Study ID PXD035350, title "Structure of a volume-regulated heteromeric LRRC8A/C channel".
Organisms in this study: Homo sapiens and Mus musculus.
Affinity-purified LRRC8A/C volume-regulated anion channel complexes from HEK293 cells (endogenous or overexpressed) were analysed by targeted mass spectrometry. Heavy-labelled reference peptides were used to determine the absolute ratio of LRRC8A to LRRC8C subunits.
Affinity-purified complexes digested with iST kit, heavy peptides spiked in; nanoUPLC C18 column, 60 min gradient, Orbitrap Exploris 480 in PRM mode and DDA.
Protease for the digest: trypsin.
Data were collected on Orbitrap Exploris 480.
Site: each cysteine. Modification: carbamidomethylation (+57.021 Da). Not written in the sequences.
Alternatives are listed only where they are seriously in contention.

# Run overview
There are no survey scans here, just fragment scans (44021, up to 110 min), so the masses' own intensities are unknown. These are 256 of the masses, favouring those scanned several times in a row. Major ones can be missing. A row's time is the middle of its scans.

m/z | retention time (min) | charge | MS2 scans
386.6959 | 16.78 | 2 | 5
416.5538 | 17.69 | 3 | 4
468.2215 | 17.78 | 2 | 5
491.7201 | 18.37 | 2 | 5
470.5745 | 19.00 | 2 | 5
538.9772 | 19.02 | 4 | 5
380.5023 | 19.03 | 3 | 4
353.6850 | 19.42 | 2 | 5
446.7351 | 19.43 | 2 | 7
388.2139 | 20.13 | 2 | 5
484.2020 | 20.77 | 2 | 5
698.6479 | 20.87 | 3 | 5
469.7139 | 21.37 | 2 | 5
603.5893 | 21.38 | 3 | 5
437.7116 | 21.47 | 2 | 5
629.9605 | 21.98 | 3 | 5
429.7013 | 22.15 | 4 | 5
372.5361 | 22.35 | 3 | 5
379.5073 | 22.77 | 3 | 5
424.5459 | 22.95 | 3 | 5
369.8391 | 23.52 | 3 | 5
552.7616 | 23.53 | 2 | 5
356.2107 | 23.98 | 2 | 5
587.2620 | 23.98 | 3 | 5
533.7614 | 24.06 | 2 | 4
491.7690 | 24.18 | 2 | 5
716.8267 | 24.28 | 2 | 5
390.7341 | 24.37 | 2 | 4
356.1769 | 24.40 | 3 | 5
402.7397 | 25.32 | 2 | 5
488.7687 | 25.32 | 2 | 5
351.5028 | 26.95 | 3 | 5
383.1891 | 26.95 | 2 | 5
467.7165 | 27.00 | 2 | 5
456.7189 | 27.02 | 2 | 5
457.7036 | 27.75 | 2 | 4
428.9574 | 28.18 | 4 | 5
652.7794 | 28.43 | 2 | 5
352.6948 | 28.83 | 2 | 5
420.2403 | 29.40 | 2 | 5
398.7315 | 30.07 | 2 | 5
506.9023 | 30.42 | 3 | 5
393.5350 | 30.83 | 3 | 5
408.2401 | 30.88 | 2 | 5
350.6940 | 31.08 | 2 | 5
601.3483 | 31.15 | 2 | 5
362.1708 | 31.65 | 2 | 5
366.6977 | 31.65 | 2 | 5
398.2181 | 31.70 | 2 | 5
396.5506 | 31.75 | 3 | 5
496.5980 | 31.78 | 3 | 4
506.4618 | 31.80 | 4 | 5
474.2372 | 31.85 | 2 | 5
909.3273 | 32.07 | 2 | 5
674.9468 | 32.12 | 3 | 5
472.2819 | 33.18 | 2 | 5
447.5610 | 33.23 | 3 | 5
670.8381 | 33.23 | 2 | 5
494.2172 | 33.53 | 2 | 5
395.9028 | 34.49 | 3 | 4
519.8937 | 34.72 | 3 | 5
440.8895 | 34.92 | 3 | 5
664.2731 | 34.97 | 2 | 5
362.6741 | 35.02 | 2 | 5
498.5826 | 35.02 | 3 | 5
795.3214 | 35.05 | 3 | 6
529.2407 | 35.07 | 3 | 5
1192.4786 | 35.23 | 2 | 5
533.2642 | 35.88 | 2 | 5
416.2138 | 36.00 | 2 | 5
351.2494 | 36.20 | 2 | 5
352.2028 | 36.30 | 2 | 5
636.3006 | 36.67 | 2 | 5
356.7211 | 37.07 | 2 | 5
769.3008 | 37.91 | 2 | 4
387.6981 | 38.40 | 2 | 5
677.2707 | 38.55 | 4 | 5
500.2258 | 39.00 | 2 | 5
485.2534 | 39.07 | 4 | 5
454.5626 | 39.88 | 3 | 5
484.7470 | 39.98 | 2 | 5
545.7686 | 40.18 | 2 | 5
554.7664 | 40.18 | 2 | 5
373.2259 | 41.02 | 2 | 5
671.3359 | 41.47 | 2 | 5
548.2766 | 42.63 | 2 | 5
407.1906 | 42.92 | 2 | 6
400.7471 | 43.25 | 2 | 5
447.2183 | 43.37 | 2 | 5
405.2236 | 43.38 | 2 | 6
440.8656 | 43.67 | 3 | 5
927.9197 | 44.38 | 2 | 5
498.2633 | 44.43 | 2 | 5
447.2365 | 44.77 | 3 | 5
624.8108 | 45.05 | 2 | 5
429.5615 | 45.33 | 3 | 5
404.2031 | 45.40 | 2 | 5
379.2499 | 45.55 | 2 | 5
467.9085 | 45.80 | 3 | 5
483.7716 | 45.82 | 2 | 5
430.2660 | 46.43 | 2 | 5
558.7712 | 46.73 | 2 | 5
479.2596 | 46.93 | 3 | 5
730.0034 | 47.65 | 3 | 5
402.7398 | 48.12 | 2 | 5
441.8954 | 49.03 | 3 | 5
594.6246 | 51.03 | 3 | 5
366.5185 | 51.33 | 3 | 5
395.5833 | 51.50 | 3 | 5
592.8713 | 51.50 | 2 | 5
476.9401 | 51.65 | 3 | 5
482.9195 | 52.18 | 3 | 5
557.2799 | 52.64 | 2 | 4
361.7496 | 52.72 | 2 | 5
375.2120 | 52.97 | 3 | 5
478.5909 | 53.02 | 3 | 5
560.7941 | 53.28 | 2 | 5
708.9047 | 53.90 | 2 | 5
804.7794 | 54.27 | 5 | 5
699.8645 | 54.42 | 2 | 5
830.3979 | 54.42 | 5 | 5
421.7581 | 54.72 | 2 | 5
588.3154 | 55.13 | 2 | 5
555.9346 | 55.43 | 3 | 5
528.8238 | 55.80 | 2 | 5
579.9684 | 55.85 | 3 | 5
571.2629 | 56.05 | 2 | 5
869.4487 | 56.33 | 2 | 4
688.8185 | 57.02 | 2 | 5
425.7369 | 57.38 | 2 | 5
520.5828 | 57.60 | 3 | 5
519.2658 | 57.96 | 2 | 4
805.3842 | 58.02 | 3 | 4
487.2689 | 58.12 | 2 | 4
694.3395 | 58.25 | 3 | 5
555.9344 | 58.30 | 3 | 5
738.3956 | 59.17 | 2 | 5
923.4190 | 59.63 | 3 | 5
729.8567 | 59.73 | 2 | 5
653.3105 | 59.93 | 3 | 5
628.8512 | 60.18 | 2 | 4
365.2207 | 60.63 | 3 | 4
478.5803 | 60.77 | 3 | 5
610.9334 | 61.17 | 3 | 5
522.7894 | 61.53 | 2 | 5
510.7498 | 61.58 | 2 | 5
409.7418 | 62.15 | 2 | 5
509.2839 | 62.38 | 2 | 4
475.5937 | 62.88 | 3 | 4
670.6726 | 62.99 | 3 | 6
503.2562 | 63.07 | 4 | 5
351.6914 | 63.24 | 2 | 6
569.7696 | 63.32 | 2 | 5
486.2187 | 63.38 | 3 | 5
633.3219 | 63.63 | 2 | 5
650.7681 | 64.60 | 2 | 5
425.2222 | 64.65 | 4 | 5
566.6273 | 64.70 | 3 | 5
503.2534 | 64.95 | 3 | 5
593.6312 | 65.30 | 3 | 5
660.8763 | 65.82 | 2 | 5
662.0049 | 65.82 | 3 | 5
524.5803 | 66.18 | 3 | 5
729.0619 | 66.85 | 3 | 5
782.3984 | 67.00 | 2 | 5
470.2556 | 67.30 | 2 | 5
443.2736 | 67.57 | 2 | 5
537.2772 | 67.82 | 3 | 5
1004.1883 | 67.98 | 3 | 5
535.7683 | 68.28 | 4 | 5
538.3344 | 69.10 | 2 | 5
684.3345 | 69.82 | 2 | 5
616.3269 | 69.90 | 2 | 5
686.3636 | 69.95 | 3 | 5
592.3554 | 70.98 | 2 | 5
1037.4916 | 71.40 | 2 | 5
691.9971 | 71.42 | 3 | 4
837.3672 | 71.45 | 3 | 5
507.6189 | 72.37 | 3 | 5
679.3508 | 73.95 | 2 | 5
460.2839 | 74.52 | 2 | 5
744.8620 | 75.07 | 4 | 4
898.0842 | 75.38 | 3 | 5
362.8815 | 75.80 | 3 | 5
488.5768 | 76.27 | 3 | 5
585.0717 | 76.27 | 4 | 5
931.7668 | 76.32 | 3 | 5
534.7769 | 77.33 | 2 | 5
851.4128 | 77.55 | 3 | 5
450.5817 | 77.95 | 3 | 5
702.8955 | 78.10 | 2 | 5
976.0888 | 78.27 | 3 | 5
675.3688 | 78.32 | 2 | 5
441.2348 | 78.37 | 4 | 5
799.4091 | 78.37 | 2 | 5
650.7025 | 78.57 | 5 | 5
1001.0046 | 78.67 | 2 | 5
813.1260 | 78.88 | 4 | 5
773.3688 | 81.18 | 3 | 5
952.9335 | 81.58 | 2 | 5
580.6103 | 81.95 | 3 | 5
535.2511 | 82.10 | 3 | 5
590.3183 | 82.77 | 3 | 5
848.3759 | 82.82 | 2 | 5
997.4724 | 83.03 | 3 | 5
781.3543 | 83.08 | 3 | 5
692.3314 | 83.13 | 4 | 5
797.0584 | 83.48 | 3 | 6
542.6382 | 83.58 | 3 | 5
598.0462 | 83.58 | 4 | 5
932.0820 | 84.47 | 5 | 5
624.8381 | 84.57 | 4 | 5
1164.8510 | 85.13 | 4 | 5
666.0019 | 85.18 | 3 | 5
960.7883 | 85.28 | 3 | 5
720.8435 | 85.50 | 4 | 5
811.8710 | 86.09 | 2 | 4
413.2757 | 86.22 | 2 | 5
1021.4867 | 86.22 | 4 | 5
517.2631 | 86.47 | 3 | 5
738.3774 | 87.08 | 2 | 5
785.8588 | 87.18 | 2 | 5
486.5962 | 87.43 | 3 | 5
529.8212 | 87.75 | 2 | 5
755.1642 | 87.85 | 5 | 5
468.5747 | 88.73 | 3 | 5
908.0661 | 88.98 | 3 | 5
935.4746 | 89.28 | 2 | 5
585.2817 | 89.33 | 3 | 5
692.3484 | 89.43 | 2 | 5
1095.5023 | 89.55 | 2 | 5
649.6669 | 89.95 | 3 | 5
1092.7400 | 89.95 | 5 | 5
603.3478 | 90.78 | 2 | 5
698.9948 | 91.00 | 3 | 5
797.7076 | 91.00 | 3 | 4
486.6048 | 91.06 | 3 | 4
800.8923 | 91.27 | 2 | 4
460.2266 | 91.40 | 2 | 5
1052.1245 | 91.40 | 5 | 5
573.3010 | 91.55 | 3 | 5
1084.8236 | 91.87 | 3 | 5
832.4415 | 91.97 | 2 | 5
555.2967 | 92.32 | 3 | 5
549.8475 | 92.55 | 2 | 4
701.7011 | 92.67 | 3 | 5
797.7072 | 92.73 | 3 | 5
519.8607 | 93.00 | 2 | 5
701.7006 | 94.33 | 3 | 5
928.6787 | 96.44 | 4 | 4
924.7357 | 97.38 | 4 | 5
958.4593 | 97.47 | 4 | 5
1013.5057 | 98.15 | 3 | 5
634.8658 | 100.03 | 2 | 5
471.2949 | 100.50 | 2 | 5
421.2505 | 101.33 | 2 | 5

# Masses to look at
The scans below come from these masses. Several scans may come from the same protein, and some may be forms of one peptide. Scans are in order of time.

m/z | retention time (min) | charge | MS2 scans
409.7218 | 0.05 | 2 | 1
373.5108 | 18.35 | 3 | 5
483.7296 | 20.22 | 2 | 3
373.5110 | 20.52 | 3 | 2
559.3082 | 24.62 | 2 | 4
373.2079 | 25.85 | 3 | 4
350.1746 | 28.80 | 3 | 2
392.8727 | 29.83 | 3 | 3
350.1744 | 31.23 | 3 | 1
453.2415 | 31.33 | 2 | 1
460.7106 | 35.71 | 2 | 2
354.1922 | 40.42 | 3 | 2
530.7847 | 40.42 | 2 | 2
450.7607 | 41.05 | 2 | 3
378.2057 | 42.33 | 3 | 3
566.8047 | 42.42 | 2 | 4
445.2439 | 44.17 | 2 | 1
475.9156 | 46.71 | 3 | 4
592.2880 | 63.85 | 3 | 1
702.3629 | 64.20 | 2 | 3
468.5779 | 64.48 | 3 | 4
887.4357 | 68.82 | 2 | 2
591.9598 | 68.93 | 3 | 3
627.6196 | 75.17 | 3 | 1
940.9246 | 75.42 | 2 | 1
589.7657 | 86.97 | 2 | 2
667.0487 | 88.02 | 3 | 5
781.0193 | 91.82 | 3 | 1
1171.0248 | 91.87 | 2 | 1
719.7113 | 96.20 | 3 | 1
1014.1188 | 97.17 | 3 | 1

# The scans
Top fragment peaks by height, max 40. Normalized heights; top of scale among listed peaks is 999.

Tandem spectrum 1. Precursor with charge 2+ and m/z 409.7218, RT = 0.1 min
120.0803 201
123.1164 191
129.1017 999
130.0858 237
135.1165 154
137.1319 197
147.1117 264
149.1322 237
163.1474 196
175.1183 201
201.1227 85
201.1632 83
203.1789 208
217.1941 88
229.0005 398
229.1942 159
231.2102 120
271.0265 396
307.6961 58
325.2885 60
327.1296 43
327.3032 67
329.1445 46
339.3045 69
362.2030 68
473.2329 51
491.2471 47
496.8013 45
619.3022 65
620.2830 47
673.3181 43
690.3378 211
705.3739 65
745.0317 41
Peak assignments: y_1 (147.1117); y_3 (362.2030); y_4 (491.2471); y_5 (619.3022); y_6 (690.3378); y_1-H2O (129.1017); y_1-NH3 (130.0858); y_4-H2O (473.2329); y_6-NH3 (673.3181)
Candidate: KAQESQK - 99%
From: E3 ubiquitin-protein ligase BRE1A (RNF20, Q5VTR2) (or a close relative)

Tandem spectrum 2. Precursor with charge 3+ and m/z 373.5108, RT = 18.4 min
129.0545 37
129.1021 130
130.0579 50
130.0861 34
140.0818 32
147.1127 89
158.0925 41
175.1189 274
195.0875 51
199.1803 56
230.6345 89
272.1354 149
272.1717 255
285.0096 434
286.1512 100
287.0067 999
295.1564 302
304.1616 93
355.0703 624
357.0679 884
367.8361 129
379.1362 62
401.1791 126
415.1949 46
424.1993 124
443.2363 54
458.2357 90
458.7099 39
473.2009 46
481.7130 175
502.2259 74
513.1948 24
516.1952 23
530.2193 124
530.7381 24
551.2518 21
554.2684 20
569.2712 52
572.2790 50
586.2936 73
Peak assignments: y_1 (175.1189); y_2 (304.1616); y_3++ (230.6345); y_4++ (295.1564); y_6++ (424.1993); y_7++ (481.7130); b_2 (272.1354); b_3 (401.1791); b_4 (530.2193); y_1-NH3 (158.0925); y_2-H2O (286.1512); y_3-NH3 (443.2363); y_4-NH3 (572.2790); y_6-H2O++ (415.1949); y_7-NH3++ (473.2009); b_4-NH3 (513.1948); a_4 (502.2259); precursor-NH3+++ (367.8361)
Candidate: RDEEERER - 99%
From: E3 ubiquitin-protein ligase BRE1A (RNF20, Q5VTR2)

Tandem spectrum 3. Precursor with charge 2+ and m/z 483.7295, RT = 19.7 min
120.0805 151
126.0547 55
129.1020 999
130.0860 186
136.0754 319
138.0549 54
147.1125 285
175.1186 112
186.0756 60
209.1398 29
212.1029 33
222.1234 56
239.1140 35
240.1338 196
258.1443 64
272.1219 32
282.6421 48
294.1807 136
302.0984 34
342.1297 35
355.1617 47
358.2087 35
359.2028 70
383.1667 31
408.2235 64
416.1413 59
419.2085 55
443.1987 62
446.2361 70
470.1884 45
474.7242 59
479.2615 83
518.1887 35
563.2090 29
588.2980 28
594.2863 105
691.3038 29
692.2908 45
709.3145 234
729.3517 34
Peak assignments: y_1 (147.1125); y_2 (294.1807); y_3 (408.2235); y_4 (479.2615); y_4++ (240.1338); y_5 (594.2863); y_6 (709.3145); y_6++ (355.1617); y_7++ (419.2085); b_2 (258.1443); y_1-H2O (129.1020); y_1-NH3 (130.0860); y_6-H2O (691.3038); y_6-NH3 (692.2908); b_4-H2O (470.1884); precursor-H2O++ (474.7242); DDA internal (302.0984); DDAN internal (416.1413); immonium F (120.0805)
Candidate: EKDDANFK - 99%
From: E3 ubiquitin-protein ligase BRE1A (RNF20, Q5VTR2) (or a close relative)

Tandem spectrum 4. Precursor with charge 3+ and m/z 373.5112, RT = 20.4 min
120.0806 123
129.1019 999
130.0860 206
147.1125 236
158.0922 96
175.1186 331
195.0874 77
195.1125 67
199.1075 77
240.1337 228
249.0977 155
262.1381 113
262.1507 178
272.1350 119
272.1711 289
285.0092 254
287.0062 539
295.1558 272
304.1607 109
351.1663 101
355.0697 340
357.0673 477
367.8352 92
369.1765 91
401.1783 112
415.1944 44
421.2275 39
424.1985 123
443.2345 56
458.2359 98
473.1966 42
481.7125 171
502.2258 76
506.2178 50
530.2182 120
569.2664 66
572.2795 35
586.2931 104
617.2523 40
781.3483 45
The same precursor as scan 2, but 2 min later. Shared peaks include scan 2's b_2, b_3, b_4, y_1, y_2, y_4++, y_6++ and y_7++.
Peak assignments: y_1 (175.1186); y_2 (304.1607); y_4++ (295.1558); y_6++ (424.1985); y_7++ (481.7125); b_2 (272.1350); b_3 (401.1783); b_4 (530.2182); y_1-NH3 (158.0922); y_3-NH3 (443.2345); y_4-NH3 (572.2795); y_5-NH3++ (351.1663); y_6-H2O++ (415.1944); y_7-NH3++ (473.1966); a_4 (502.2258); precursor-NH3+++ (367.8352)
Candidate: RDEEERER - 99%
From: E3 ubiquitin-protein ligase BRE1A (RNF20, Q5VTR2)

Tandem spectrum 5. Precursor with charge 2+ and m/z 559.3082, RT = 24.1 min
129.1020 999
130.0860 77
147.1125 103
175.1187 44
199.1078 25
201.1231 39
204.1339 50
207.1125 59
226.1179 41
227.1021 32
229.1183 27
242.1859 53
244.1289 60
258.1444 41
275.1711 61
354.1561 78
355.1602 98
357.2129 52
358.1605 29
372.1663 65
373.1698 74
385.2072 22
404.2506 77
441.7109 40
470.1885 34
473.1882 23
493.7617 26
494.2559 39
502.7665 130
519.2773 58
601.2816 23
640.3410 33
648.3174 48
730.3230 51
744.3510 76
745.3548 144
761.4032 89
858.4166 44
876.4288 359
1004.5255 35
Peak assignments: y_1 (147.1125); y_3 (404.2506); y_4 (519.2773); y_5 (648.3174); y_6 (761.4032); y_7 (876.4288); y_8 (1004.5255); y_8++ (502.7665); b_2 (242.1859); b_3 (357.2129); y_1-H2O (129.1020); y_1-NH3 (130.0860); y_2-H2O (258.1444); y_7-H2O (858.4166); y_8-H2O++ (493.7617); y_8-NH3++ (494.2559); EDK-H2O internal (355.1602); DLE internal (358.1605); EDK internal (373.1698); DLED internal (473.1882)
Candidate: LKDLEDKEK - 99%
From: E3 ubiquitin-protein ligase BRE1A (RNF20, Q5VTR2)

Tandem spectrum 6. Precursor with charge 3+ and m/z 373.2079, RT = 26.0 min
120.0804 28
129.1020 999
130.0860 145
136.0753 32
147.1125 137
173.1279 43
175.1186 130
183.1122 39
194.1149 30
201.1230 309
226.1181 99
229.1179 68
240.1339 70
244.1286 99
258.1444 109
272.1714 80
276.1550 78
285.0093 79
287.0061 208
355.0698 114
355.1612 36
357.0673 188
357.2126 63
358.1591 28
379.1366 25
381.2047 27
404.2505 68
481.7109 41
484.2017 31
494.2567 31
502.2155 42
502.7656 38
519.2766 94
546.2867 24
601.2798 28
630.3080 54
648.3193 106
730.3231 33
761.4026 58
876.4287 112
Same neutral mass as scan 5, in a different charge state, but 2 min later. The peaks in common include scan 5's b_3, y_1, y_3, y_4, y_5, y_6, y_7 and y_8++.
Peak assignments: y_1 (147.1125); y_2 (276.1550); y_3 (404.2505); y_4 (519.2766); y_5 (648.3193); y_6 (761.4026); y_6++ (381.2047); y_7 (876.4287); y_8++ (502.7656); b_3 (357.2126); y_1-H2O (129.1020); y_1-NH3 (130.0860); y_2-H2O (258.1444); y_3-NH3++ (194.1149); y_5-H2O (630.3080); y_8-NH3++ (494.2567); DLE internal (358.1591); EDKE internal (502.2155)
Candidate: LKDLEDKEK - 99%
From: E3 ubiquitin-protein ligase BRE1A (RNF20, Q5VTR2)

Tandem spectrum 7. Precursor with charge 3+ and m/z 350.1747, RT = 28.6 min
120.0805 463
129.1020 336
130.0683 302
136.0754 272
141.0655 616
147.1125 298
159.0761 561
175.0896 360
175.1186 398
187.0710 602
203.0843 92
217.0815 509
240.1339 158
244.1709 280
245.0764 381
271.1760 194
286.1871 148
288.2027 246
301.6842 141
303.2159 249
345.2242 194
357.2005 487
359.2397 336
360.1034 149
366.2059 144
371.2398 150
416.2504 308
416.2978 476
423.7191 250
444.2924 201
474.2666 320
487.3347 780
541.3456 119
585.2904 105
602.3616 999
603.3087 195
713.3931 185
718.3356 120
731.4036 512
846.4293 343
Peak assignments: y_1 (147.1125); y_2 (303.2159); y_3 (416.2978); y_4 (487.3347); y_4++ (244.1709); y_5 (602.3616); y_5++ (301.6842); y_6 (731.4036); y_6++ (366.2059); y_7 (846.4293); y_7++ (423.7191); b_2 (203.0843); y_1-H2O (129.1020); y_2-NH3 (286.1871); y_6-H2O (713.3931); y_6-H2O++ (357.2005); a_2 (175.0896); AD-CO internal (159.0761); AD internal (187.0710); DE-CO internal (217.0815); DE internal (245.0764); DED internal (360.1034)
Candidate: MADEDALRK - 99%
From: E3 ubiquitin-protein ligase BRE1A (RNF20, Q5VTR2)

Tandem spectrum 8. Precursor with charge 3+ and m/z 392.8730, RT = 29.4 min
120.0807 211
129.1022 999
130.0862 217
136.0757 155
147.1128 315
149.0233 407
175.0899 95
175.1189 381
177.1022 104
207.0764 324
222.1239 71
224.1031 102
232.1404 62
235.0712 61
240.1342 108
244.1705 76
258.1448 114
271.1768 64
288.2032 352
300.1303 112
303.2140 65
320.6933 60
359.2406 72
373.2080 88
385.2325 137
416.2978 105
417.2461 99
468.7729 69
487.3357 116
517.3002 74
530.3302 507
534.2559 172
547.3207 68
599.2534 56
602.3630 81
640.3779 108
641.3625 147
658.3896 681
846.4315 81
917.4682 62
Relative to scan 7, this peptide measures about 128.09 Da heavier. Shared peaks include scan 7's y_1, y_2, y_3, y_4, y_4++, y_5 and y_7.
Peak assignments: y_1 (147.1128); y_2 (303.2140); y_3 (416.2978); y_4 (487.3357); y_4++ (244.1705); y_5 (602.3630); y_7 (846.4315); y_8 (917.4682); y_1-H2O (129.1022); y_1-NH3 (130.0862)
Candidate: KMADEDALRK - 99%
From: E3 ubiquitin-protein ligase BRE1A (RNF20, Q5VTR2)

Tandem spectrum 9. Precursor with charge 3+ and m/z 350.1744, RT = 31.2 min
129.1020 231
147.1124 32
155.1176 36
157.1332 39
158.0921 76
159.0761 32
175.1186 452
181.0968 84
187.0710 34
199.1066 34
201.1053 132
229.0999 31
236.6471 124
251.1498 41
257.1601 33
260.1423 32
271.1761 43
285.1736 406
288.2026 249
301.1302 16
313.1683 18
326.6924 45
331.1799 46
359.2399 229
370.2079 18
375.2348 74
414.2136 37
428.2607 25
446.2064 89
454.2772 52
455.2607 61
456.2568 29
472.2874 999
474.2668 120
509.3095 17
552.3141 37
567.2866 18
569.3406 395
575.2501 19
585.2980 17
Against scan 8, the neutral mass is about 128.10 Da lighter. Shifted by that mass: scan 8's y_2 to 175.1186 (y_1 here), y_3 to 288.2026 (y_2 here), y_4 to 359.2399 (y_3 here), y_5 to 474.2668 (y_4 here).
Peak assignments: y_1 (175.1186); y_2 (288.2026); y_3 (359.2399); y_4 (474.2668); b_2 (260.1423); b_3 (331.1799); b_4 (446.2064); b_5 (575.2501); y_1-NH3 (158.0921); y_2-NH3 (271.1761); y_4-H2O (456.2568); y_5-H2O (585.2980); b_3-H2O (313.1683)
Candidate: KMADEDALR - 99%
From: E3 ubiquitin-protein ligase BRE1A (RNF20, Q5VTR2)

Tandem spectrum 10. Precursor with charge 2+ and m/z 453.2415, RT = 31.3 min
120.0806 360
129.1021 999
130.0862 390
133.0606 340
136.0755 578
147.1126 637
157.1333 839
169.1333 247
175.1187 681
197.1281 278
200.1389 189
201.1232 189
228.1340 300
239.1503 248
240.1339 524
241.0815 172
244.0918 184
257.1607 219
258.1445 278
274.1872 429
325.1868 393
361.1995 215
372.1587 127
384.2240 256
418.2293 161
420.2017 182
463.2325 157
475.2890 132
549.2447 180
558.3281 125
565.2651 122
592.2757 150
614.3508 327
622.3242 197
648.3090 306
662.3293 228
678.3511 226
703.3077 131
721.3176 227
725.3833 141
Peak assignments: y_1 (147.1126); y_4 (418.2293); y_5 (565.2651); y_6 (678.3511); b_2 (228.1340); y_1-H2O (129.1021); y_1-NH3 (130.0862); y_2-H2O (258.1445); y_6-CH4SO (614.3508); a_2 (200.1389)
Candidate: VQLM[+15.9949]AAEK - 99%
From: E3 ubiquitin-protein ligase BRE1A (RNF20, Q5VTR2)

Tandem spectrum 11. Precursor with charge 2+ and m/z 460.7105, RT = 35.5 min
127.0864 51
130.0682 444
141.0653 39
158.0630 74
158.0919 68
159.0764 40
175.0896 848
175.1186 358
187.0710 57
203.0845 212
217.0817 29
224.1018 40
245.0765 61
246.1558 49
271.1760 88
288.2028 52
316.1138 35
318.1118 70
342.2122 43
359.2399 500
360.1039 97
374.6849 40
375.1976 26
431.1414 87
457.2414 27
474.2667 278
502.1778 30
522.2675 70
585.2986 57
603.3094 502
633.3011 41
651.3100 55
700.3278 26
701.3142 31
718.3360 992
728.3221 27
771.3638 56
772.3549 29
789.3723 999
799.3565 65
Against scan 9, the neutral mass is about 128.09 Da lighter. Recurring here: scan 9's y_1, y_2, y_3 and y_4. Moved by the same mass: scan 9's b_3 to 203.0845 (b_2 here), b_4 to 318.1118 (b_3 here).
Peak assignments: y_1 (175.1186); y_2 (288.2028); y_3 (359.2399); y_4 (474.2667); y_5 (603.3094); y_6 (718.3360); y_7 (789.3723); b_2 (203.0845); b_3 (318.1118); y_1-NH3 (158.0919); y_2-NH3 (271.1760); y_3-NH3 (342.2122); y_4-NH3 (457.2414); y_5-H2O (585.2986); y_6-H2O (700.3278); y_6-NH3 (701.3142); y_7-H2O (771.3638); a_2 (175.0896); AD-CO internal (159.0764); AD internal (187.0710); DE-CO internal (217.0817); DE internal (245.0765); ADE internal (316.1138); DED internal (360.1039); ADED internal (431.1414)
Candidate: MADEDALR - 99%
From: E3 ubiquitin-protein ligase BRE1A (RNF20, Q5VTR2)

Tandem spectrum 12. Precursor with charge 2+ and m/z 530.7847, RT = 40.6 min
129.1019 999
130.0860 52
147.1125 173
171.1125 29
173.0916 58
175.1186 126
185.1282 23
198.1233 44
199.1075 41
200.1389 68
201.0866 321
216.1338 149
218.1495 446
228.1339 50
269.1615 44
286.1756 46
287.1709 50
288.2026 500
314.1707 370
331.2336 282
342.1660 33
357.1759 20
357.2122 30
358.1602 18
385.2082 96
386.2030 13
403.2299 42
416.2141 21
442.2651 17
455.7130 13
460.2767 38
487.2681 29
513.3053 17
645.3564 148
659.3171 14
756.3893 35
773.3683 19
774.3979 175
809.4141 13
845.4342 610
Peak assignments: y_1 (175.1186); y_2 (288.2026); y_3 (403.2299); y_5 (645.3564); y_6 (774.3979); y_7 (845.4342); y_8++ (487.2681); b_2 (216.1338); b_3 (287.1709); b_4 (416.2141); b_7 (773.3683); y_3-NH3 (386.2030); y_6-H2O (756.3893); b_2-H2O (198.1233); b_2-NH3 (199.1075); b_3-H2O (269.1615); AE-CO internal (173.0916); KA internal (200.1389); AE internal (201.0866); AEL internal (314.1707); LED internal (358.1602); KAEL internal (442.2651)
Candidate: SKAELEDLR - 99%
From: E3 ubiquitin-protein ligase BRE1A (RNF20, Q5VTR2)

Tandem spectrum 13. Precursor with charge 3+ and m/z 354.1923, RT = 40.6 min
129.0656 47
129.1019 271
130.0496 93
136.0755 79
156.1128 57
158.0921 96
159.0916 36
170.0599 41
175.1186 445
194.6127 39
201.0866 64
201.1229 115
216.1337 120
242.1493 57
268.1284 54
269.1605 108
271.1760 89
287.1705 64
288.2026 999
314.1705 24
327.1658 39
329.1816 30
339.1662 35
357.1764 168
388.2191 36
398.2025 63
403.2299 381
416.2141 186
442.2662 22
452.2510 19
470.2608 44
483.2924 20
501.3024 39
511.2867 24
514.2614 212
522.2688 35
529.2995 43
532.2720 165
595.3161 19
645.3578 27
Same neutral mass as scan 12, in a different charge state and at about the same time. Recurring here: scan 12's b_2, b_3, b_4, y_1, y_2, y_3 and y_5.
Peak assignments: y_1 (175.1186); y_2 (288.2026); y_3 (403.2299); y_4 (532.2720); y_5 (645.3578); b_2 (216.1337); b_3 (287.1705); b_4 (416.2141); b_5 (529.2995); y_1-NH3 (158.0921); y_2-NH3 (271.1760); y_4-H2O (514.2614); b_3-H2O (269.1605); b_4-H2O (398.2025); b_5-H2O (511.2867); a_4 (388.2191); a_5 (501.3024); AE internal (201.0866); AEL internal (314.1705); KAE internal (329.1816); KAEL internal (442.2662)
Candidate: SKAELEDLR - 99%
From: E3 ubiquitin-protein ligase BRE1A (RNF20, Q5VTR2)

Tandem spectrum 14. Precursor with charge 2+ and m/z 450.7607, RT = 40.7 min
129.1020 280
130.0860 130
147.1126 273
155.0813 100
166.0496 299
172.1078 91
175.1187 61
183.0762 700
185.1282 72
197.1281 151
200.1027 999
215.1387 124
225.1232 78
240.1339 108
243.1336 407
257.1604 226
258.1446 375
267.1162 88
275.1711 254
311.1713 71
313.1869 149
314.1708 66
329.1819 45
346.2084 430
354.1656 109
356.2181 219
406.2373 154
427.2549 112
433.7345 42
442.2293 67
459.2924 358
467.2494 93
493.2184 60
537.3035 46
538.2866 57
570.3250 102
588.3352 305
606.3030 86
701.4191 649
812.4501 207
Peak assignments: y_1 (147.1126); y_2 (275.1711); y_3 (346.2084); y_4 (459.2924); y_5 (588.3352); y_6 (701.4191); b_2 (200.1027); b_3 (313.1869); b_4 (442.2293); y_1-H2O (129.1020); y_1-NH3 (130.0860); y_2-H2O (257.1604); y_2-NH3 (258.1446); y_3-NH3 (329.1819); y_5-H2O (570.3250); y_7-NH3 (812.4501); y_7-H2O++ (406.2373); b_2-NH3 (183.0762); b_5-H2O (537.3035); b_5-NH3 (538.2866); a_2 (172.1078); LA internal (185.1282); LE-CO internal (215.1387); LE-H2O internal (225.1232); LE internal (243.1336); ELA internal (314.1708); LEL internal (356.2181); LELA internal (427.2549)
Candidate: AQLELAQK - 99%
From: E3 ubiquitin-protein ligase BRE1A (RNF20, Q5VTR2)

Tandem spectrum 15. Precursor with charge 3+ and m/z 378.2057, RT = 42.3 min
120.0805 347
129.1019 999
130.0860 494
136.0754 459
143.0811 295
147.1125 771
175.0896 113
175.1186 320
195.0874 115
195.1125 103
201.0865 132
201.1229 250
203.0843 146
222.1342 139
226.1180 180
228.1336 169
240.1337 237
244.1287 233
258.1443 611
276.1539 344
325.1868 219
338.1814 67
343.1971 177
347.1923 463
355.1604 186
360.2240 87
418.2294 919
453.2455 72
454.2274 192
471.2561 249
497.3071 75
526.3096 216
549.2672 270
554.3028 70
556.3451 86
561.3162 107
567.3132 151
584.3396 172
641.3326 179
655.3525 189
Peak assignments: y_1 (147.1125); y_2 (276.1539); y_3 (347.1923); y_4 (418.2294); y_5 (549.2672); b_2 (244.1287); b_3 (343.1971); b_4 (471.2561); b_5 (584.3396); y_1-H2O (129.1019); y_1-NH3 (130.0860); y_2-H2O (258.1443); b_2-H2O (226.1180); b_3-H2O (325.1868); b_4-H2O (453.2455); b_4-NH3 (454.2274); b_5-NH3 (567.3132); a_5 (556.3451); AA internal (143.0811); MA-CO internal (175.0896); AE internal (201.0865); MA internal (203.0843); VQ internal (228.1336)
Candidate: DKVQLMAAEK - 99%
From: E3 ubiquitin-protein ligase BRE1A (RNF20, Q5VTR2)

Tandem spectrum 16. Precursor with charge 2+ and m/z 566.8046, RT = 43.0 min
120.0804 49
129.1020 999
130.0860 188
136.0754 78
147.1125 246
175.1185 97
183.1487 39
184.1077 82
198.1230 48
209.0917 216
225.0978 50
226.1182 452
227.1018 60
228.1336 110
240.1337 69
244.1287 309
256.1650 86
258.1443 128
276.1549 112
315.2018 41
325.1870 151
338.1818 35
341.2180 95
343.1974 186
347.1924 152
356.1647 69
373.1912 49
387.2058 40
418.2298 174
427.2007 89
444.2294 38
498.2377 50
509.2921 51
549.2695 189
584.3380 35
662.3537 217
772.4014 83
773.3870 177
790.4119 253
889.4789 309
The same neutral mass as scan 15, in a different charge state. Shared peaks include that scan's b_2, b_3, b_5, y_1, y_2, y_3, y_4 and y_5.
Peak assignments: y_1 (147.1125); y_2 (276.1549); y_3 (347.1924); y_4 (418.2298); y_5 (549.2695); y_6 (662.3537); y_7 (790.4119); y_8 (889.4789); y_9++ (509.2921); b_2 (244.1287); b_3 (343.1974); b_5 (584.3380); y_1-H2O (129.1020); y_1-NH3 (130.0860); y_2-H2O (258.1443); y_7-H2O (772.4014); y_7-NH3 (773.3870); b_2-H2O (226.1182); b_2-NH3 (227.1018); b_3-H2O (325.1870); a_3 (315.2018); VQ internal (228.1336); VQL internal (341.2180); QLM internal (373.1912); LMAA internal (387.2058); QLMA internal (444.2294)
Candidate: DKVQLMAAEK - 99%
From: E3 ubiquitin-protein ligase BRE1A (RNF20, Q5VTR2)

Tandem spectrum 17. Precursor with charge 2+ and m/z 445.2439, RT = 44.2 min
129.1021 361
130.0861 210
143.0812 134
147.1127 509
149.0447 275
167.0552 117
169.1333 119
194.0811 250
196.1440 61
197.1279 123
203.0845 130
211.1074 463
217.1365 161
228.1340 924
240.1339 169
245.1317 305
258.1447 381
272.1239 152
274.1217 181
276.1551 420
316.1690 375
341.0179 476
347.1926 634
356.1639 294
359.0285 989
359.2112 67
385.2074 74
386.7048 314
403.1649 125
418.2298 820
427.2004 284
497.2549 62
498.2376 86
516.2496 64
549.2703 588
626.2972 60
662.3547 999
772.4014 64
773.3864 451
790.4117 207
Relative to scan 10, this peptide measures about 16.00 Da lighter. Recurring here: that scan's b_2, y_1 and y_4. Moved by the same mass: that scan's y_5 to 549.2703, y_6 to 662.3547.
Peak assignments: y_1 (147.1127); y_2 (276.1551); y_3 (347.1926); y_4 (418.2298); y_5 (549.2703); y_6 (662.3547); y_7 (790.4117); b_2 (228.1340); y_1-H2O (129.1021); y_1-NH3 (130.0861); y_2-H2O (258.1447); y_7-H2O (772.4014); y_7-NH3 (773.3864); y_7-H2O++ (386.7048); b_2-NH3 (211.1074); AA internal (143.0812); MA internal (203.0845); LM-CO internal (217.1365); LM internal (245.1317); AAE internal (272.1239); MAA internal (274.1217); LMA internal (316.1690); MAAE internal (403.1649)
Candidate: VQLMAAEK - 99%
From: E3 ubiquitin-protein ligase BRE1A (RNF20, Q5VTR2)

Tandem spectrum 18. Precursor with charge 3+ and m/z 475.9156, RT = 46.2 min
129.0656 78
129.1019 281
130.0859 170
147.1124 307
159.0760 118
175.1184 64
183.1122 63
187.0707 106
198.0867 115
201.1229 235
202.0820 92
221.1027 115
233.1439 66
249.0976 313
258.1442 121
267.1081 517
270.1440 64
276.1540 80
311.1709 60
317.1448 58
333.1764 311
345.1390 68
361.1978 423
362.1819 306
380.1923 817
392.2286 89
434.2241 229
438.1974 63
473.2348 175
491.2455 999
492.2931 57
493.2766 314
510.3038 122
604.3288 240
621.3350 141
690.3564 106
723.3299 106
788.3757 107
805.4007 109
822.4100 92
Peak assignments: y_1 (147.1124); y_2 (276.1540); y_3 (333.1764); y_4 (434.2241); y_5 (491.2455); y_6 (604.3288); y_8 (805.4007); b_2 (267.1081); b_3 (380.1923); b_4 (493.2766); b_5 (621.3350); b_5++ (311.1709); b_7 (822.4100); y_1-H2O (129.1019); y_1-NH3 (130.0859); y_2-H2O (258.1442); y_5-H2O (473.2348); y_8-NH3 (788.3757); b_2-H2O (249.0976); b_3-H2O (362.1819); b_6-H2O (690.3564); GT internal (159.0760); GE internal (187.0707); SN internal (202.0820); GTGE internal (345.1390); HLLQ internal (492.2931)
Candidate: EHLLQSNIGTGEK - 99%
From: E3 ubiquitin-protein ligase BRE1A (RNF20, Q5VTR2)

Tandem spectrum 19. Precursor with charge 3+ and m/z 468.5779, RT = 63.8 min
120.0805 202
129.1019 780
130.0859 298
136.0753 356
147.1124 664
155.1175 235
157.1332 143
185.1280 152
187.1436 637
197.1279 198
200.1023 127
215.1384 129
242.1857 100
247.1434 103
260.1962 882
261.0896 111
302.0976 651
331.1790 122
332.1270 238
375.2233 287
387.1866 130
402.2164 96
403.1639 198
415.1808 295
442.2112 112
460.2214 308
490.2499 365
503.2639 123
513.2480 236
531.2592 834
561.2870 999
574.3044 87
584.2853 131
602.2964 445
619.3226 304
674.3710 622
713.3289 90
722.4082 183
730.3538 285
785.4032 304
Peak assignments: y_1 (147.1124); y_2 (260.1962); y_3 (375.2233); y_4 (490.2499); y_5 (561.2870); y_6 (674.3710); b_3 (331.1790); b_4 (460.2214); b_5 (531.2592); b_6 (602.2964); b_7 (730.3538); y_1-H2O (129.1019); y_1-NH3 (130.0859); y_2-H2O (242.1857); y_7-NH3 (785.4032); b_4-H2O (442.2112); b_5-H2O (513.2480); b_6-H2O (584.2853); b_7-NH3 (713.3289); a_5 (503.2639); a_6 (574.3044); LA-CO internal (157.1332); LA internal (185.1280); AQ internal (200.1023); ME internal (261.0896); ADD internal (302.0976); AME internal (332.1270); AMEA internal (403.1639); LADD internal (415.1808)
Candidate: KAMEAAQLADDLK - 99%
From: E3 ubiquitin-protein ligase BRE1A (RNF20, Q5VTR2)

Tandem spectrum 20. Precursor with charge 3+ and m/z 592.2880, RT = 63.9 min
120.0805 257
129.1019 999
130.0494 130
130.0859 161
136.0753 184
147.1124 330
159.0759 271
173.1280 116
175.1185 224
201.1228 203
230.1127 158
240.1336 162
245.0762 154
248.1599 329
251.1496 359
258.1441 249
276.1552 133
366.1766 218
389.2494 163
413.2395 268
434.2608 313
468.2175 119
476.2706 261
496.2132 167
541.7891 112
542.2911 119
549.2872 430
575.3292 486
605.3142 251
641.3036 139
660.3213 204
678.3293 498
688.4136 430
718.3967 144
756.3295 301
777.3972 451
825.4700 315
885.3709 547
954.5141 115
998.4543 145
Peak assignments: y_1 (147.1124); y_2 (248.1599); y_4 (434.2608); y_5 (549.2872); y_6 (678.3293); y_7 (777.3972); b_2 (251.1496); b_3 (366.1766); b_5 (641.3036); b_6 (756.3295); b_7 (885.3709); b_8 (998.4543); y_1-H2O (129.1019); y_1-NH3 (130.0859); y_6-H2O (660.3213); VT-CO internal (173.1280); VT internal (201.1228); DE internal (245.0762); immonium F (120.0805)
Candidate: LHDFQDEIVEN[+0.9840]SVTK - 99%
From: E3 ubiquitin-protein ligase BRE1A (RNF20, Q5VTR2)

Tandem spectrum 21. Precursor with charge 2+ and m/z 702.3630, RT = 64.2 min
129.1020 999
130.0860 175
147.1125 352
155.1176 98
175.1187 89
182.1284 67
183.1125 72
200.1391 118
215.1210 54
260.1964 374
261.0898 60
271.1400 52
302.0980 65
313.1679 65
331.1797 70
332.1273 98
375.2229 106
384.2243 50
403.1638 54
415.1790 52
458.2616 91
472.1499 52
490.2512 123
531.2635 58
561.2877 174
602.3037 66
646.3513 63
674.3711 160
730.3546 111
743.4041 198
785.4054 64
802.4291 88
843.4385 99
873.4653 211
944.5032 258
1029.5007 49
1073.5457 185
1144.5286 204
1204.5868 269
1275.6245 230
Same neutral mass as scan 19, at another charge and at about the same time. The peaks in common include that scan's b_5, b_7, y_1, y_2, y_3, y_4, y_5 and y_6.
Peak assignments: y_1 (147.1125); y_2 (260.1964); y_3 (375.2229); y_4 (490.2512); y_5 (561.2877); y_6 (674.3711); y_7 (802.4291); y_8 (873.4653); y_9 (944.5032); y_10 (1073.5457); y_11 (1204.5868); y_12 (1275.6245); b_2 (200.1391); b_3 (331.1797); b_5 (531.2635); b_7 (730.3546); b_8 (843.4385); b_10 (1029.5007); b_11 (1144.5286); y_1-H2O (129.1020); y_1-NH3 (130.0860); y_7-NH3 (785.4054); b_2-H2O (182.1284); b_2-NH3 (183.1125); b_3-H2O (313.1679); ME internal (261.0898); AAQ internal (271.1400); ADD internal (302.0980); AME internal (332.1273); AAQL internal (384.2243); AMEA internal (403.1638); LADD internal (415.1790)
Candidate: KAMEAAQLADDLK - 99%
From: E3 ubiquitin-protein ligase BRE1A (RNF20, Q5VTR2)

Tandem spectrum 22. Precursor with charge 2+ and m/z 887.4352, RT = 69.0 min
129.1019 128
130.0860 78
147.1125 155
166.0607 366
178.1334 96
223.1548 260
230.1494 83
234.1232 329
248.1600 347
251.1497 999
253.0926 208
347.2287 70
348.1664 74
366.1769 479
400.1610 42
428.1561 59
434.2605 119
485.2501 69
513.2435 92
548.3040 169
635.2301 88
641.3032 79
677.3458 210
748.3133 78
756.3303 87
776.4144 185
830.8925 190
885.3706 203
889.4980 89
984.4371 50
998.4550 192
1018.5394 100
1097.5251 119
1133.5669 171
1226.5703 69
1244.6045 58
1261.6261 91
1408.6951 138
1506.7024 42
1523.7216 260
Compared with scan 20, the neutral mass is about 0.99 Da lighter. The peaks in common include scan 20's b_3, b_5, b_6, b_7, b_8, y_1, y_2 and y_4. Moved by the same mass: that scan's y_5 to 548.3040, y_6 to 677.3458, y_7 to 776.4144.
Peak assignments: y_1 (147.1125); y_2 (248.1600); y_3 (347.2287); y_4 (434.2605); y_5 (548.3040); y_6 (677.3458); y_7 (776.4144); y_8 (889.4980); y_9 (1018.5394); y_10 (1133.5669); y_11 (1261.6261); y_12 (1408.6951); y_13 (1523.7216); y_14++ (830.8925); b_2 (251.1497); b_3 (366.1769); b_4 (513.2435); b_5 (641.3032); b_6 (756.3303); b_7 (885.3706); b_8 (998.4550); b_9 (1097.5251); b_10 (1226.5703); y_1-H2O (129.1019); y_1-NH3 (130.0860); y_2-H2O (230.1494); y_11-NH3 (1244.6045); y_13-NH3 (1506.7024); b_3-H2O (348.1664); a_2 (223.1548); a_4 (485.2501); HD internal (253.0926); HDF internal (400.1610)
Candidate: LHDFQDEIVENSVTK - 99%
From: E3 ubiquitin-protein ligase BRE1A (RNF20, Q5VTR2)

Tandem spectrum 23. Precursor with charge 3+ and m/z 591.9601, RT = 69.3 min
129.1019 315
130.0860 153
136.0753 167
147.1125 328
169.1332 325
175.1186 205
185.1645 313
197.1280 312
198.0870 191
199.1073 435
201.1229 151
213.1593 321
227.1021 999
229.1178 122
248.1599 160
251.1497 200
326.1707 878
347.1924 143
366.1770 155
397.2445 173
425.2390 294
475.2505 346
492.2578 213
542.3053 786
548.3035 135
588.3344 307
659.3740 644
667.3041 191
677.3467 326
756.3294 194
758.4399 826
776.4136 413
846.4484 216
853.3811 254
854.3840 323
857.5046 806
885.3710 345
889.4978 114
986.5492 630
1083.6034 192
Same neutral mass as scan 22, at another charge and at about the same time. Shared peaks include that scan's b_6, b_7, y_1, y_2, y_5, y_6, y_7 and y_8.
Peak assignments: y_1 (147.1125); y_2 (248.1599); y_5 (548.3035); y_6 (677.3467); y_7 (776.4136); y_8 (889.4978); b_2 (251.1497); b_3 (366.1770); b_6 (756.3294); b_7 (885.3710); y_1-H2O (129.1019); y_1-NH3 (130.0860)
Candidate: LHDFQDEIVENSVTK - 99%
From: E3 ubiquitin-protein ligase BRE1A (RNF20, Q5VTR2)
Probably mixed in: VPEVVALGAAEK (2+), giving b_2 (197.1280); b_3 (326.1707); y_3 (347.1924); b_4 (425.2390); y_5 (475.2505); y_6 (588.3344); y_7 (659.3740); y_8 (758.4399); y_9 (857.5046); y_10 (986.5492); y_11 (1083.6034)

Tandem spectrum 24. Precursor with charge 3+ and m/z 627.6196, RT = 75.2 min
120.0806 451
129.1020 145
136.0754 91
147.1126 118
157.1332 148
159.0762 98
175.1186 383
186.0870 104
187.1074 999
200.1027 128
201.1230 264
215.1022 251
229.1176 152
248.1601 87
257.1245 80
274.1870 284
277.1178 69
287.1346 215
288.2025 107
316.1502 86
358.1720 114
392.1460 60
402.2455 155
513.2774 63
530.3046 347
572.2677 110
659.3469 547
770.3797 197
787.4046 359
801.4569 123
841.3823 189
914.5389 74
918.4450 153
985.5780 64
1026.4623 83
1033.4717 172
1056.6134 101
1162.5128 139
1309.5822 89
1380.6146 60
Peak assignments: y_1 (175.1186); y_2 (288.2025); y_3 (402.2455); y_4 (530.3046); y_5 (659.3469); y_6 (787.4046); y_7 (918.4450); y_8 (1033.4717); y_9 (1162.5128); y_10 (1309.5822); y_11 (1380.6146); b_2 (215.1022); b_3 (316.1502); b_6 (572.2677); y_4-NH3 (513.2774); y_6-NH3 (770.3797); a_2 (187.1074); TG internal (159.0762); GQ internal (186.0870); QA internal (200.1027); VT internal (201.1230); GQA internal (257.1245); FE internal (277.1178); TGQ internal (287.1346); TGQA internal (358.1720); FED internal (392.1460); immonium F (120.0806)
Candidate: DVTGQAFEDMQEQNIR - 99%
From: E3 ubiquitin-protein ligase BRE1A (RNF20, Q5VTR2)

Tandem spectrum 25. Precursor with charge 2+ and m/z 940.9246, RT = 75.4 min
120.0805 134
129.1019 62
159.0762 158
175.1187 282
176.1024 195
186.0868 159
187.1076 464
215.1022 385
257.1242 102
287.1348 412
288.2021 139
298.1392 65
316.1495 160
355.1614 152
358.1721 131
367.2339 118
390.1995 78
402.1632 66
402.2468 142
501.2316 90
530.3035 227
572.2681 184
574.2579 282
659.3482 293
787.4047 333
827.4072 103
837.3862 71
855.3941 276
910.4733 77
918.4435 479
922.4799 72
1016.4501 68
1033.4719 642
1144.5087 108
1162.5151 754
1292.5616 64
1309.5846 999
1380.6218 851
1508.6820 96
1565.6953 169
The same neutral mass as scan 24, in a different charge state and at about the same time. Recurring here: scan 24's y_4, y_5, y_6, y_7, y_8, y_9, y_10 and y_11.
Peak assignments: y_1 (175.1187); y_2 (288.2021); y_3 (402.2468); y_4 (530.3035); y_5 (659.3482); y_6 (787.4047); y_7 (918.4435); y_8 (1033.4719); y_9 (1162.5151); y_10 (1309.5846); y_11 (1380.6218); y_12 (1508.6820); y_13 (1565.6953); b_2 (215.1022); b_3 (316.1495); b_5 (501.2316); b_6 (572.2681); y_8-NH3 (1016.4501); y_9-H2O (1144.5087); y_10-NH3 (1292.5616); b_3-H2O (298.1392); b_4-H2O (355.1614); a_2 (187.1076); TG internal (159.0762); GQ internal (186.0868); GQA internal (257.1242); TGQ internal (287.1348); TGQA internal (358.1721); immonium F (120.0805)
Candidate: DVTGQAFEDMQEQNIR - 99%
From: E3 ubiquitin-protein ligase BRE1A (RNF20, Q5VTR2)

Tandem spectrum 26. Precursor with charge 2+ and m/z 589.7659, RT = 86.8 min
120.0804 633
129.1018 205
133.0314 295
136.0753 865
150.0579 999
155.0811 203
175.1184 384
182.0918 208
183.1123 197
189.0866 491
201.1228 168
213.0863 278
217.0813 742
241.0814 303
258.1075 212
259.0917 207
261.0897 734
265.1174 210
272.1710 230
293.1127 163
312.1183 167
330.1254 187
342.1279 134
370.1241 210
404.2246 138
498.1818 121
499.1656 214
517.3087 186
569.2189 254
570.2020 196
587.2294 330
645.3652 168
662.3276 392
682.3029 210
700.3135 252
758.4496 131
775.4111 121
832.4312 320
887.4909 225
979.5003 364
Peak assignments: y_1 (150.0579); b_2 (258.1075); b_5 (587.2294); b_6 (700.3135); y_2-H2O (261.0897); b_2-NH3 (241.0814); b_3-NH3 (370.1241); b_4-H2O (498.1818); b_4-NH3 (499.1656); b_5-H2O (569.2189); b_5-NH3 (570.2020); b_6-H2O (682.3029)
Candidate: QEEEALLSEM - 90%
From: E3 ubiquitin-protein ligase BRE1A (RNF20, Q5VTR2) (or a close relative)

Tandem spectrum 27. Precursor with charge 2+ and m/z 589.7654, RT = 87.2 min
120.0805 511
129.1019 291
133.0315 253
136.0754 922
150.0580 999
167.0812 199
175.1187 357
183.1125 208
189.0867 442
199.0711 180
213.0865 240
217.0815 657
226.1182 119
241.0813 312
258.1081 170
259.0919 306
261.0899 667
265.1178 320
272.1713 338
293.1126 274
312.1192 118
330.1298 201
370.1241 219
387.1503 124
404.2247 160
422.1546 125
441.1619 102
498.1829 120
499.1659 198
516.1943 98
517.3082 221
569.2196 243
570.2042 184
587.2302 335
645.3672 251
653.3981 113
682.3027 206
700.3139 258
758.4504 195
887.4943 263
Same precursor as scan 26 and at about the same time. Recurring here: scan 26's b_2, b_5, b_6 and y_1.
Peak assignments: y_1 (150.0580); b_2 (258.1081); b_3 (387.1503); b_4 (516.1943); b_5 (587.2302); b_6 (700.3139); y_2-H2O (261.0899); b_2-NH3 (241.0813); b_3-NH3 (370.1241); b_4-H2O (498.1829); b_4-NH3 (499.1659); b_5-H2O (569.2196); b_5-NH3 (570.2042); b_6-H2O (682.3027); EEA-H2O internal (312.1192); EEA internal (330.1298)
Candidate: QEEEALLSEM - 99%
From: E3 ubiquitin-protein ligase BRE1A (RNF20, Q5VTR2) (or a close relative)

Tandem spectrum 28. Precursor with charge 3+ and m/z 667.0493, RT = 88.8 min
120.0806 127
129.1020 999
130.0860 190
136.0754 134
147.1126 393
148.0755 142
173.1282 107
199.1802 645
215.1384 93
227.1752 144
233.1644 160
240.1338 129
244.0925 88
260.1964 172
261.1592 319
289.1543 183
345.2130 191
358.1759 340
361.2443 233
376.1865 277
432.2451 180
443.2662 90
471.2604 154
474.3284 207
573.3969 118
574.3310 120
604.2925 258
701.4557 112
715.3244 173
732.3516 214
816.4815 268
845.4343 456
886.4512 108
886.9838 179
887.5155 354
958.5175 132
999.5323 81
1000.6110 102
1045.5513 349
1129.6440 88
Peak assignments: y_1 (147.1126); y_2 (260.1964); y_3 (361.2443); y_4 (474.3284); y_5 (573.3969); y_6 (701.4557); y_7 (816.4815); y_8 (887.5155); y_9 (1000.6110); y_10 (1129.6440); y_15++ (886.9838); b_2 (227.1752); b_8 (999.5323); y_1-H2O (129.1020); y_1-NH3 (130.0860); a_2 (199.1802)
Candidate: LLKEEKEELADQVLTLK - 99%
From: E3 ubiquitin-protein ligase BRE1A (RNF20, Q5VTR2)

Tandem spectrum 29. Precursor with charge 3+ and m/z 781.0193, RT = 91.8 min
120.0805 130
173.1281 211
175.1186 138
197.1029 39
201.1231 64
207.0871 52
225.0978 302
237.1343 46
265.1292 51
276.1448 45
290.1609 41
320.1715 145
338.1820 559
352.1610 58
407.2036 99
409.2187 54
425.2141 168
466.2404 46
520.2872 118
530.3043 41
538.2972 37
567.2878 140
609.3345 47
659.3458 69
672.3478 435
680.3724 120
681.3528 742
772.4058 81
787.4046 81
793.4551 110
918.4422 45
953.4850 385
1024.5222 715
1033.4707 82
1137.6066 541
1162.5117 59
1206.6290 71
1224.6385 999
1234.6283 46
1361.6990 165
Compared with scan 24, this peptide measures about 460.20 Da heavier. The peaks in common include scan 24's y_1, y_4, y_5, y_6, y_7, y_8 and y_9.
Peak assignments: y_1 (175.1186); y_4 (530.3043); y_5 (659.3458); y_6 (787.4046); y_7 (918.4422); y_8 (1033.4707); y_9 (1162.5117); b_2 (201.1231); a_2 (173.1281); immonium F (120.0805)
Candidate: LSEMDVTGQAFEDMQEQNIR - 90%
From: E3 ubiquitin-protein ligase BRE1A (RNF20, Q5VTR2)

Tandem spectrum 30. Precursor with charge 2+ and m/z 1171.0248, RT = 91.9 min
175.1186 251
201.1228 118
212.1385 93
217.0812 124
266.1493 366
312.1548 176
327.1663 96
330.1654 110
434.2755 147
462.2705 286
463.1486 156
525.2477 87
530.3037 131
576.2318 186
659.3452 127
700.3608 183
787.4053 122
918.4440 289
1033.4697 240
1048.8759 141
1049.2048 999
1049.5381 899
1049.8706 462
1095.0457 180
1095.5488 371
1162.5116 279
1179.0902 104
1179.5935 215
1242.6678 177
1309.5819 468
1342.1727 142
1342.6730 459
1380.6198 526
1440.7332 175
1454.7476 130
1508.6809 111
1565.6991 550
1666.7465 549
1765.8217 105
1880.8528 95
The same neutral mass as scan 29, in a different charge state and at about the same time. The peaks in common include scan 29's b_2, y_1, y_4, y_5, y_6, y_7, y_8 and y_9.
Peak assignments: y_1 (175.1186); y_4 (530.3037); y_5 (659.3452); y_6 (787.4053); y_7 (918.4440); y_8 (1033.4697); y_9 (1162.5116); y_10 (1309.5819); y_11 (1380.6198); y_12 (1508.6809); y_13 (1565.6991); y_14 (1666.7465); y_15 (1765.8217); y_16 (1880.8528); b_2 (201.1228); b_3 (330.1654); b_5 (576.2318); b_3-H2O (312.1548); SE internal (217.0812); SEMD internal (463.1486)
Candidate: LSEMDVTGQAFEDMQEQNIR - 99%
From: E3 ubiquitin-protein ligase BRE1A (RNF20, Q5VTR2)

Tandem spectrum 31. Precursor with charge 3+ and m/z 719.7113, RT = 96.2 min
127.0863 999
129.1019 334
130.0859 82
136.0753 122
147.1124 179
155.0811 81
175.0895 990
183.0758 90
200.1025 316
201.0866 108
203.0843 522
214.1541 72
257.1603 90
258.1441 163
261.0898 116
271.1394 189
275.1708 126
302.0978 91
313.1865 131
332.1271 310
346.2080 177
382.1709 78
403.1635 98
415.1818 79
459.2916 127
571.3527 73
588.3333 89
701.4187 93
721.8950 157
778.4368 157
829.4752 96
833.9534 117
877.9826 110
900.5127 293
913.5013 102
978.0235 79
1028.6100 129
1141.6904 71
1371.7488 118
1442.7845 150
Compared with scan 14, this peptide measures about 1256.61 Da heavier. Shared peaks include that scan's y_1, y_2, y_3, y_4, y_5 and y_6.
Peak assignments: y_1 (147.1124); y_2 (275.1708); y_3 (346.2080); y_4 (459.2916); y_5 (588.3333); y_6 (701.4187); y_7 (829.4752); y_8 (900.5127); y_9 (1028.6100); y_10 (1141.6904); y_10++ (571.3527); y_12 (1371.7488); y_13 (1442.7845); y_13++ (721.8950); y_14++ (778.4368); y_16++ (877.9826); y_17++ (913.5013); y_18++ (978.0235); b_2 (203.0843); b_3 (332.1271); b_4 (403.1635); y_1-H2O (129.1019); y_1-NH3 (130.0859); y_2-H2O (257.1603); y_2-NH3 (258.1441); y_15-NH3++ (833.9534); a_2 (175.0895); EA-H2O internal (183.0758); AQ internal (200.1025); EA internal (201.0866); ME internal (261.0898); AAQ internal (271.1394); ADD internal (302.0978); AQL internal (313.1865); LADD internal (415.1818)
Candidate: AMEAAQLADDLKAQLELAQK - 99%
From: E3 ubiquitin-protein ligase BRE1A (RNF20, Q5VTR2)

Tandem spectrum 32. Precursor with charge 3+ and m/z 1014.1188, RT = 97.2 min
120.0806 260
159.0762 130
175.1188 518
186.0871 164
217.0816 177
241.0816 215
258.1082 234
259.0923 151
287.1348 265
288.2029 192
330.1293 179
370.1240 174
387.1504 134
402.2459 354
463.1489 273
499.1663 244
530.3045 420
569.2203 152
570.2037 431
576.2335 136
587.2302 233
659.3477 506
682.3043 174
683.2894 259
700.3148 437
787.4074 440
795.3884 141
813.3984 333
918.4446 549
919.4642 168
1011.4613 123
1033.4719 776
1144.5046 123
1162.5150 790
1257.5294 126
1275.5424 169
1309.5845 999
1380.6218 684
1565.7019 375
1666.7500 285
Against scan 29, the neutral mass is about 699.30 Da heavier. Recurring here: that scan's y_1, y_4, y_5, y_6, y_7, y_8 and y_9.
Peak assignments: y_1 (175.1188); y_2 (288.2029); y_3 (402.2459); y_4 (530.3045); y_5 (659.3477); y_6 (787.4074); y_7 (918.4446); y_8 (1033.4719); y_9 (1162.5150); y_10 (1309.5845); y_11 (1380.6218); y_13 (1565.7019); y_14 (1666.7500); b_2 (258.1082); b_3 (387.1504); b_5 (587.2302); b_6 (700.3148); b_7 (813.3984); b_11 (1275.5424); y_9-H2O (1144.5046); b_2-NH3 (241.0816); b_3-NH3 (370.1240); b_4-NH3 (499.1663); b_5-H2O (569.2203); b_5-NH3 (570.2037); b_6-H2O (682.3043); b_6-NH3 (683.2894); b_7-H2O (795.3884); b_9-H2O (1011.4613); b_11-H2O (1257.5294); TG internal (159.0762); GQ internal (186.0871); SE internal (217.0816); EE internal (259.0923); TGQ internal (287.1348); EEA internal (330.1293); SEMD internal (463.1489); immonium F (120.0806)
Candidate: QEEEALLSEMDVTGQAFEDMQEQNIR - 99%
From: E3 ubiquitin-protein ligase BRE1A (RNF20, Q5VTR2)

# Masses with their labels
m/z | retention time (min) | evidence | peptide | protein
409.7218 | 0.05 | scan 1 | KAQESQK | RNF20 (or a close relative)
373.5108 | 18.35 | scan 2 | RDEEERER | RNF20
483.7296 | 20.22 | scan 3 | EKDDANFK | RNF20 (or a close relative)
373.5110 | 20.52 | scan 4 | RDEEERER | RNF20
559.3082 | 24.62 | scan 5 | LKDLEDKEK | RNF20
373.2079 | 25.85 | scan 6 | LKDLEDKEK | RNF20
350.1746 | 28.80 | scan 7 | MADEDALRK | RNF20
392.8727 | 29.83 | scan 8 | KMADEDALRK | RNF20
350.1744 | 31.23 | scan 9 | KMADEDALR | RNF20
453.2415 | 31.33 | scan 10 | VQLM[+15.9949]AAEK | RNF20
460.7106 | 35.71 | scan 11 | MADEDALR | RNF20
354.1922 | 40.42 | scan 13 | SKAELEDLR | RNF20
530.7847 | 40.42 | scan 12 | SKAELEDLR | RNF20
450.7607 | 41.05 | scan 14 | AQLELAQK | RNF20
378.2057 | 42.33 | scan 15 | DKVQLMAAEK | RNF20
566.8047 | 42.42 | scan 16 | DKVQLMAAEK | RNF20
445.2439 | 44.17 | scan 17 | VQLMAAEK | RNF20
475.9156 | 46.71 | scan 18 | EHLLQSNIGTGEK | RNF20
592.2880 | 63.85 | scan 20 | LHDFQDEIVEN[+0.9840]SVTK | RNF20
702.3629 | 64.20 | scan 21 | KAMEAAQLADDLK | RNF20
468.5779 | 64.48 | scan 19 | KAMEAAQLADDLK | RNF20
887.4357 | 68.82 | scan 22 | LHDFQDEIVENSVTK | RNF20
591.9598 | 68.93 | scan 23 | LHDFQDEIVENSVTK | RNF20
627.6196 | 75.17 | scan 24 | DVTGQAFEDMQEQNIR | RNF20
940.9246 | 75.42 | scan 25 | DVTGQAFEDMQEQNIR | RNF20
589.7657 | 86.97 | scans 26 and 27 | QEEEALLSEM | RNF20 (or a close relative)
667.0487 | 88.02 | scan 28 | LLKEEKEELADQVLTLK | RNF20
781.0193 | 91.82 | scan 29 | LSEMDVTGQAFEDMQEQNIR | RNF20
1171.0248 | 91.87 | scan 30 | LSEMDVTGQAFEDMQEQNIR | RNF20
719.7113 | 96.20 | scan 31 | AMEAAQLADDLKAQLELAQK | RNF20
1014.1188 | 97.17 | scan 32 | QEEEALLSEMDVTGQAFEDMQEQNIR | RNF20

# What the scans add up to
- Scans 1, 2, 3, 4, 5, 6, 7, 8, 9, 10, 11, 12, 13, 14, 15, 16, 17, 18, 19, 20, 21, 22, 23, 24, 25, 26, 27, 28, 29, 30, 31 and 32: 21 peptides of E3 ubiquitin-protein ligase BRE1A (RNF20, Q5VTR2). These scans cover residues 564-571, 635-641, 659-668, 670-678, 681-689, 694-703, 723-748, 755-762, 776-792, 809-821, 836-856 and 858-872 of its 975 residues. 3 of the peptides could also come from a close relative.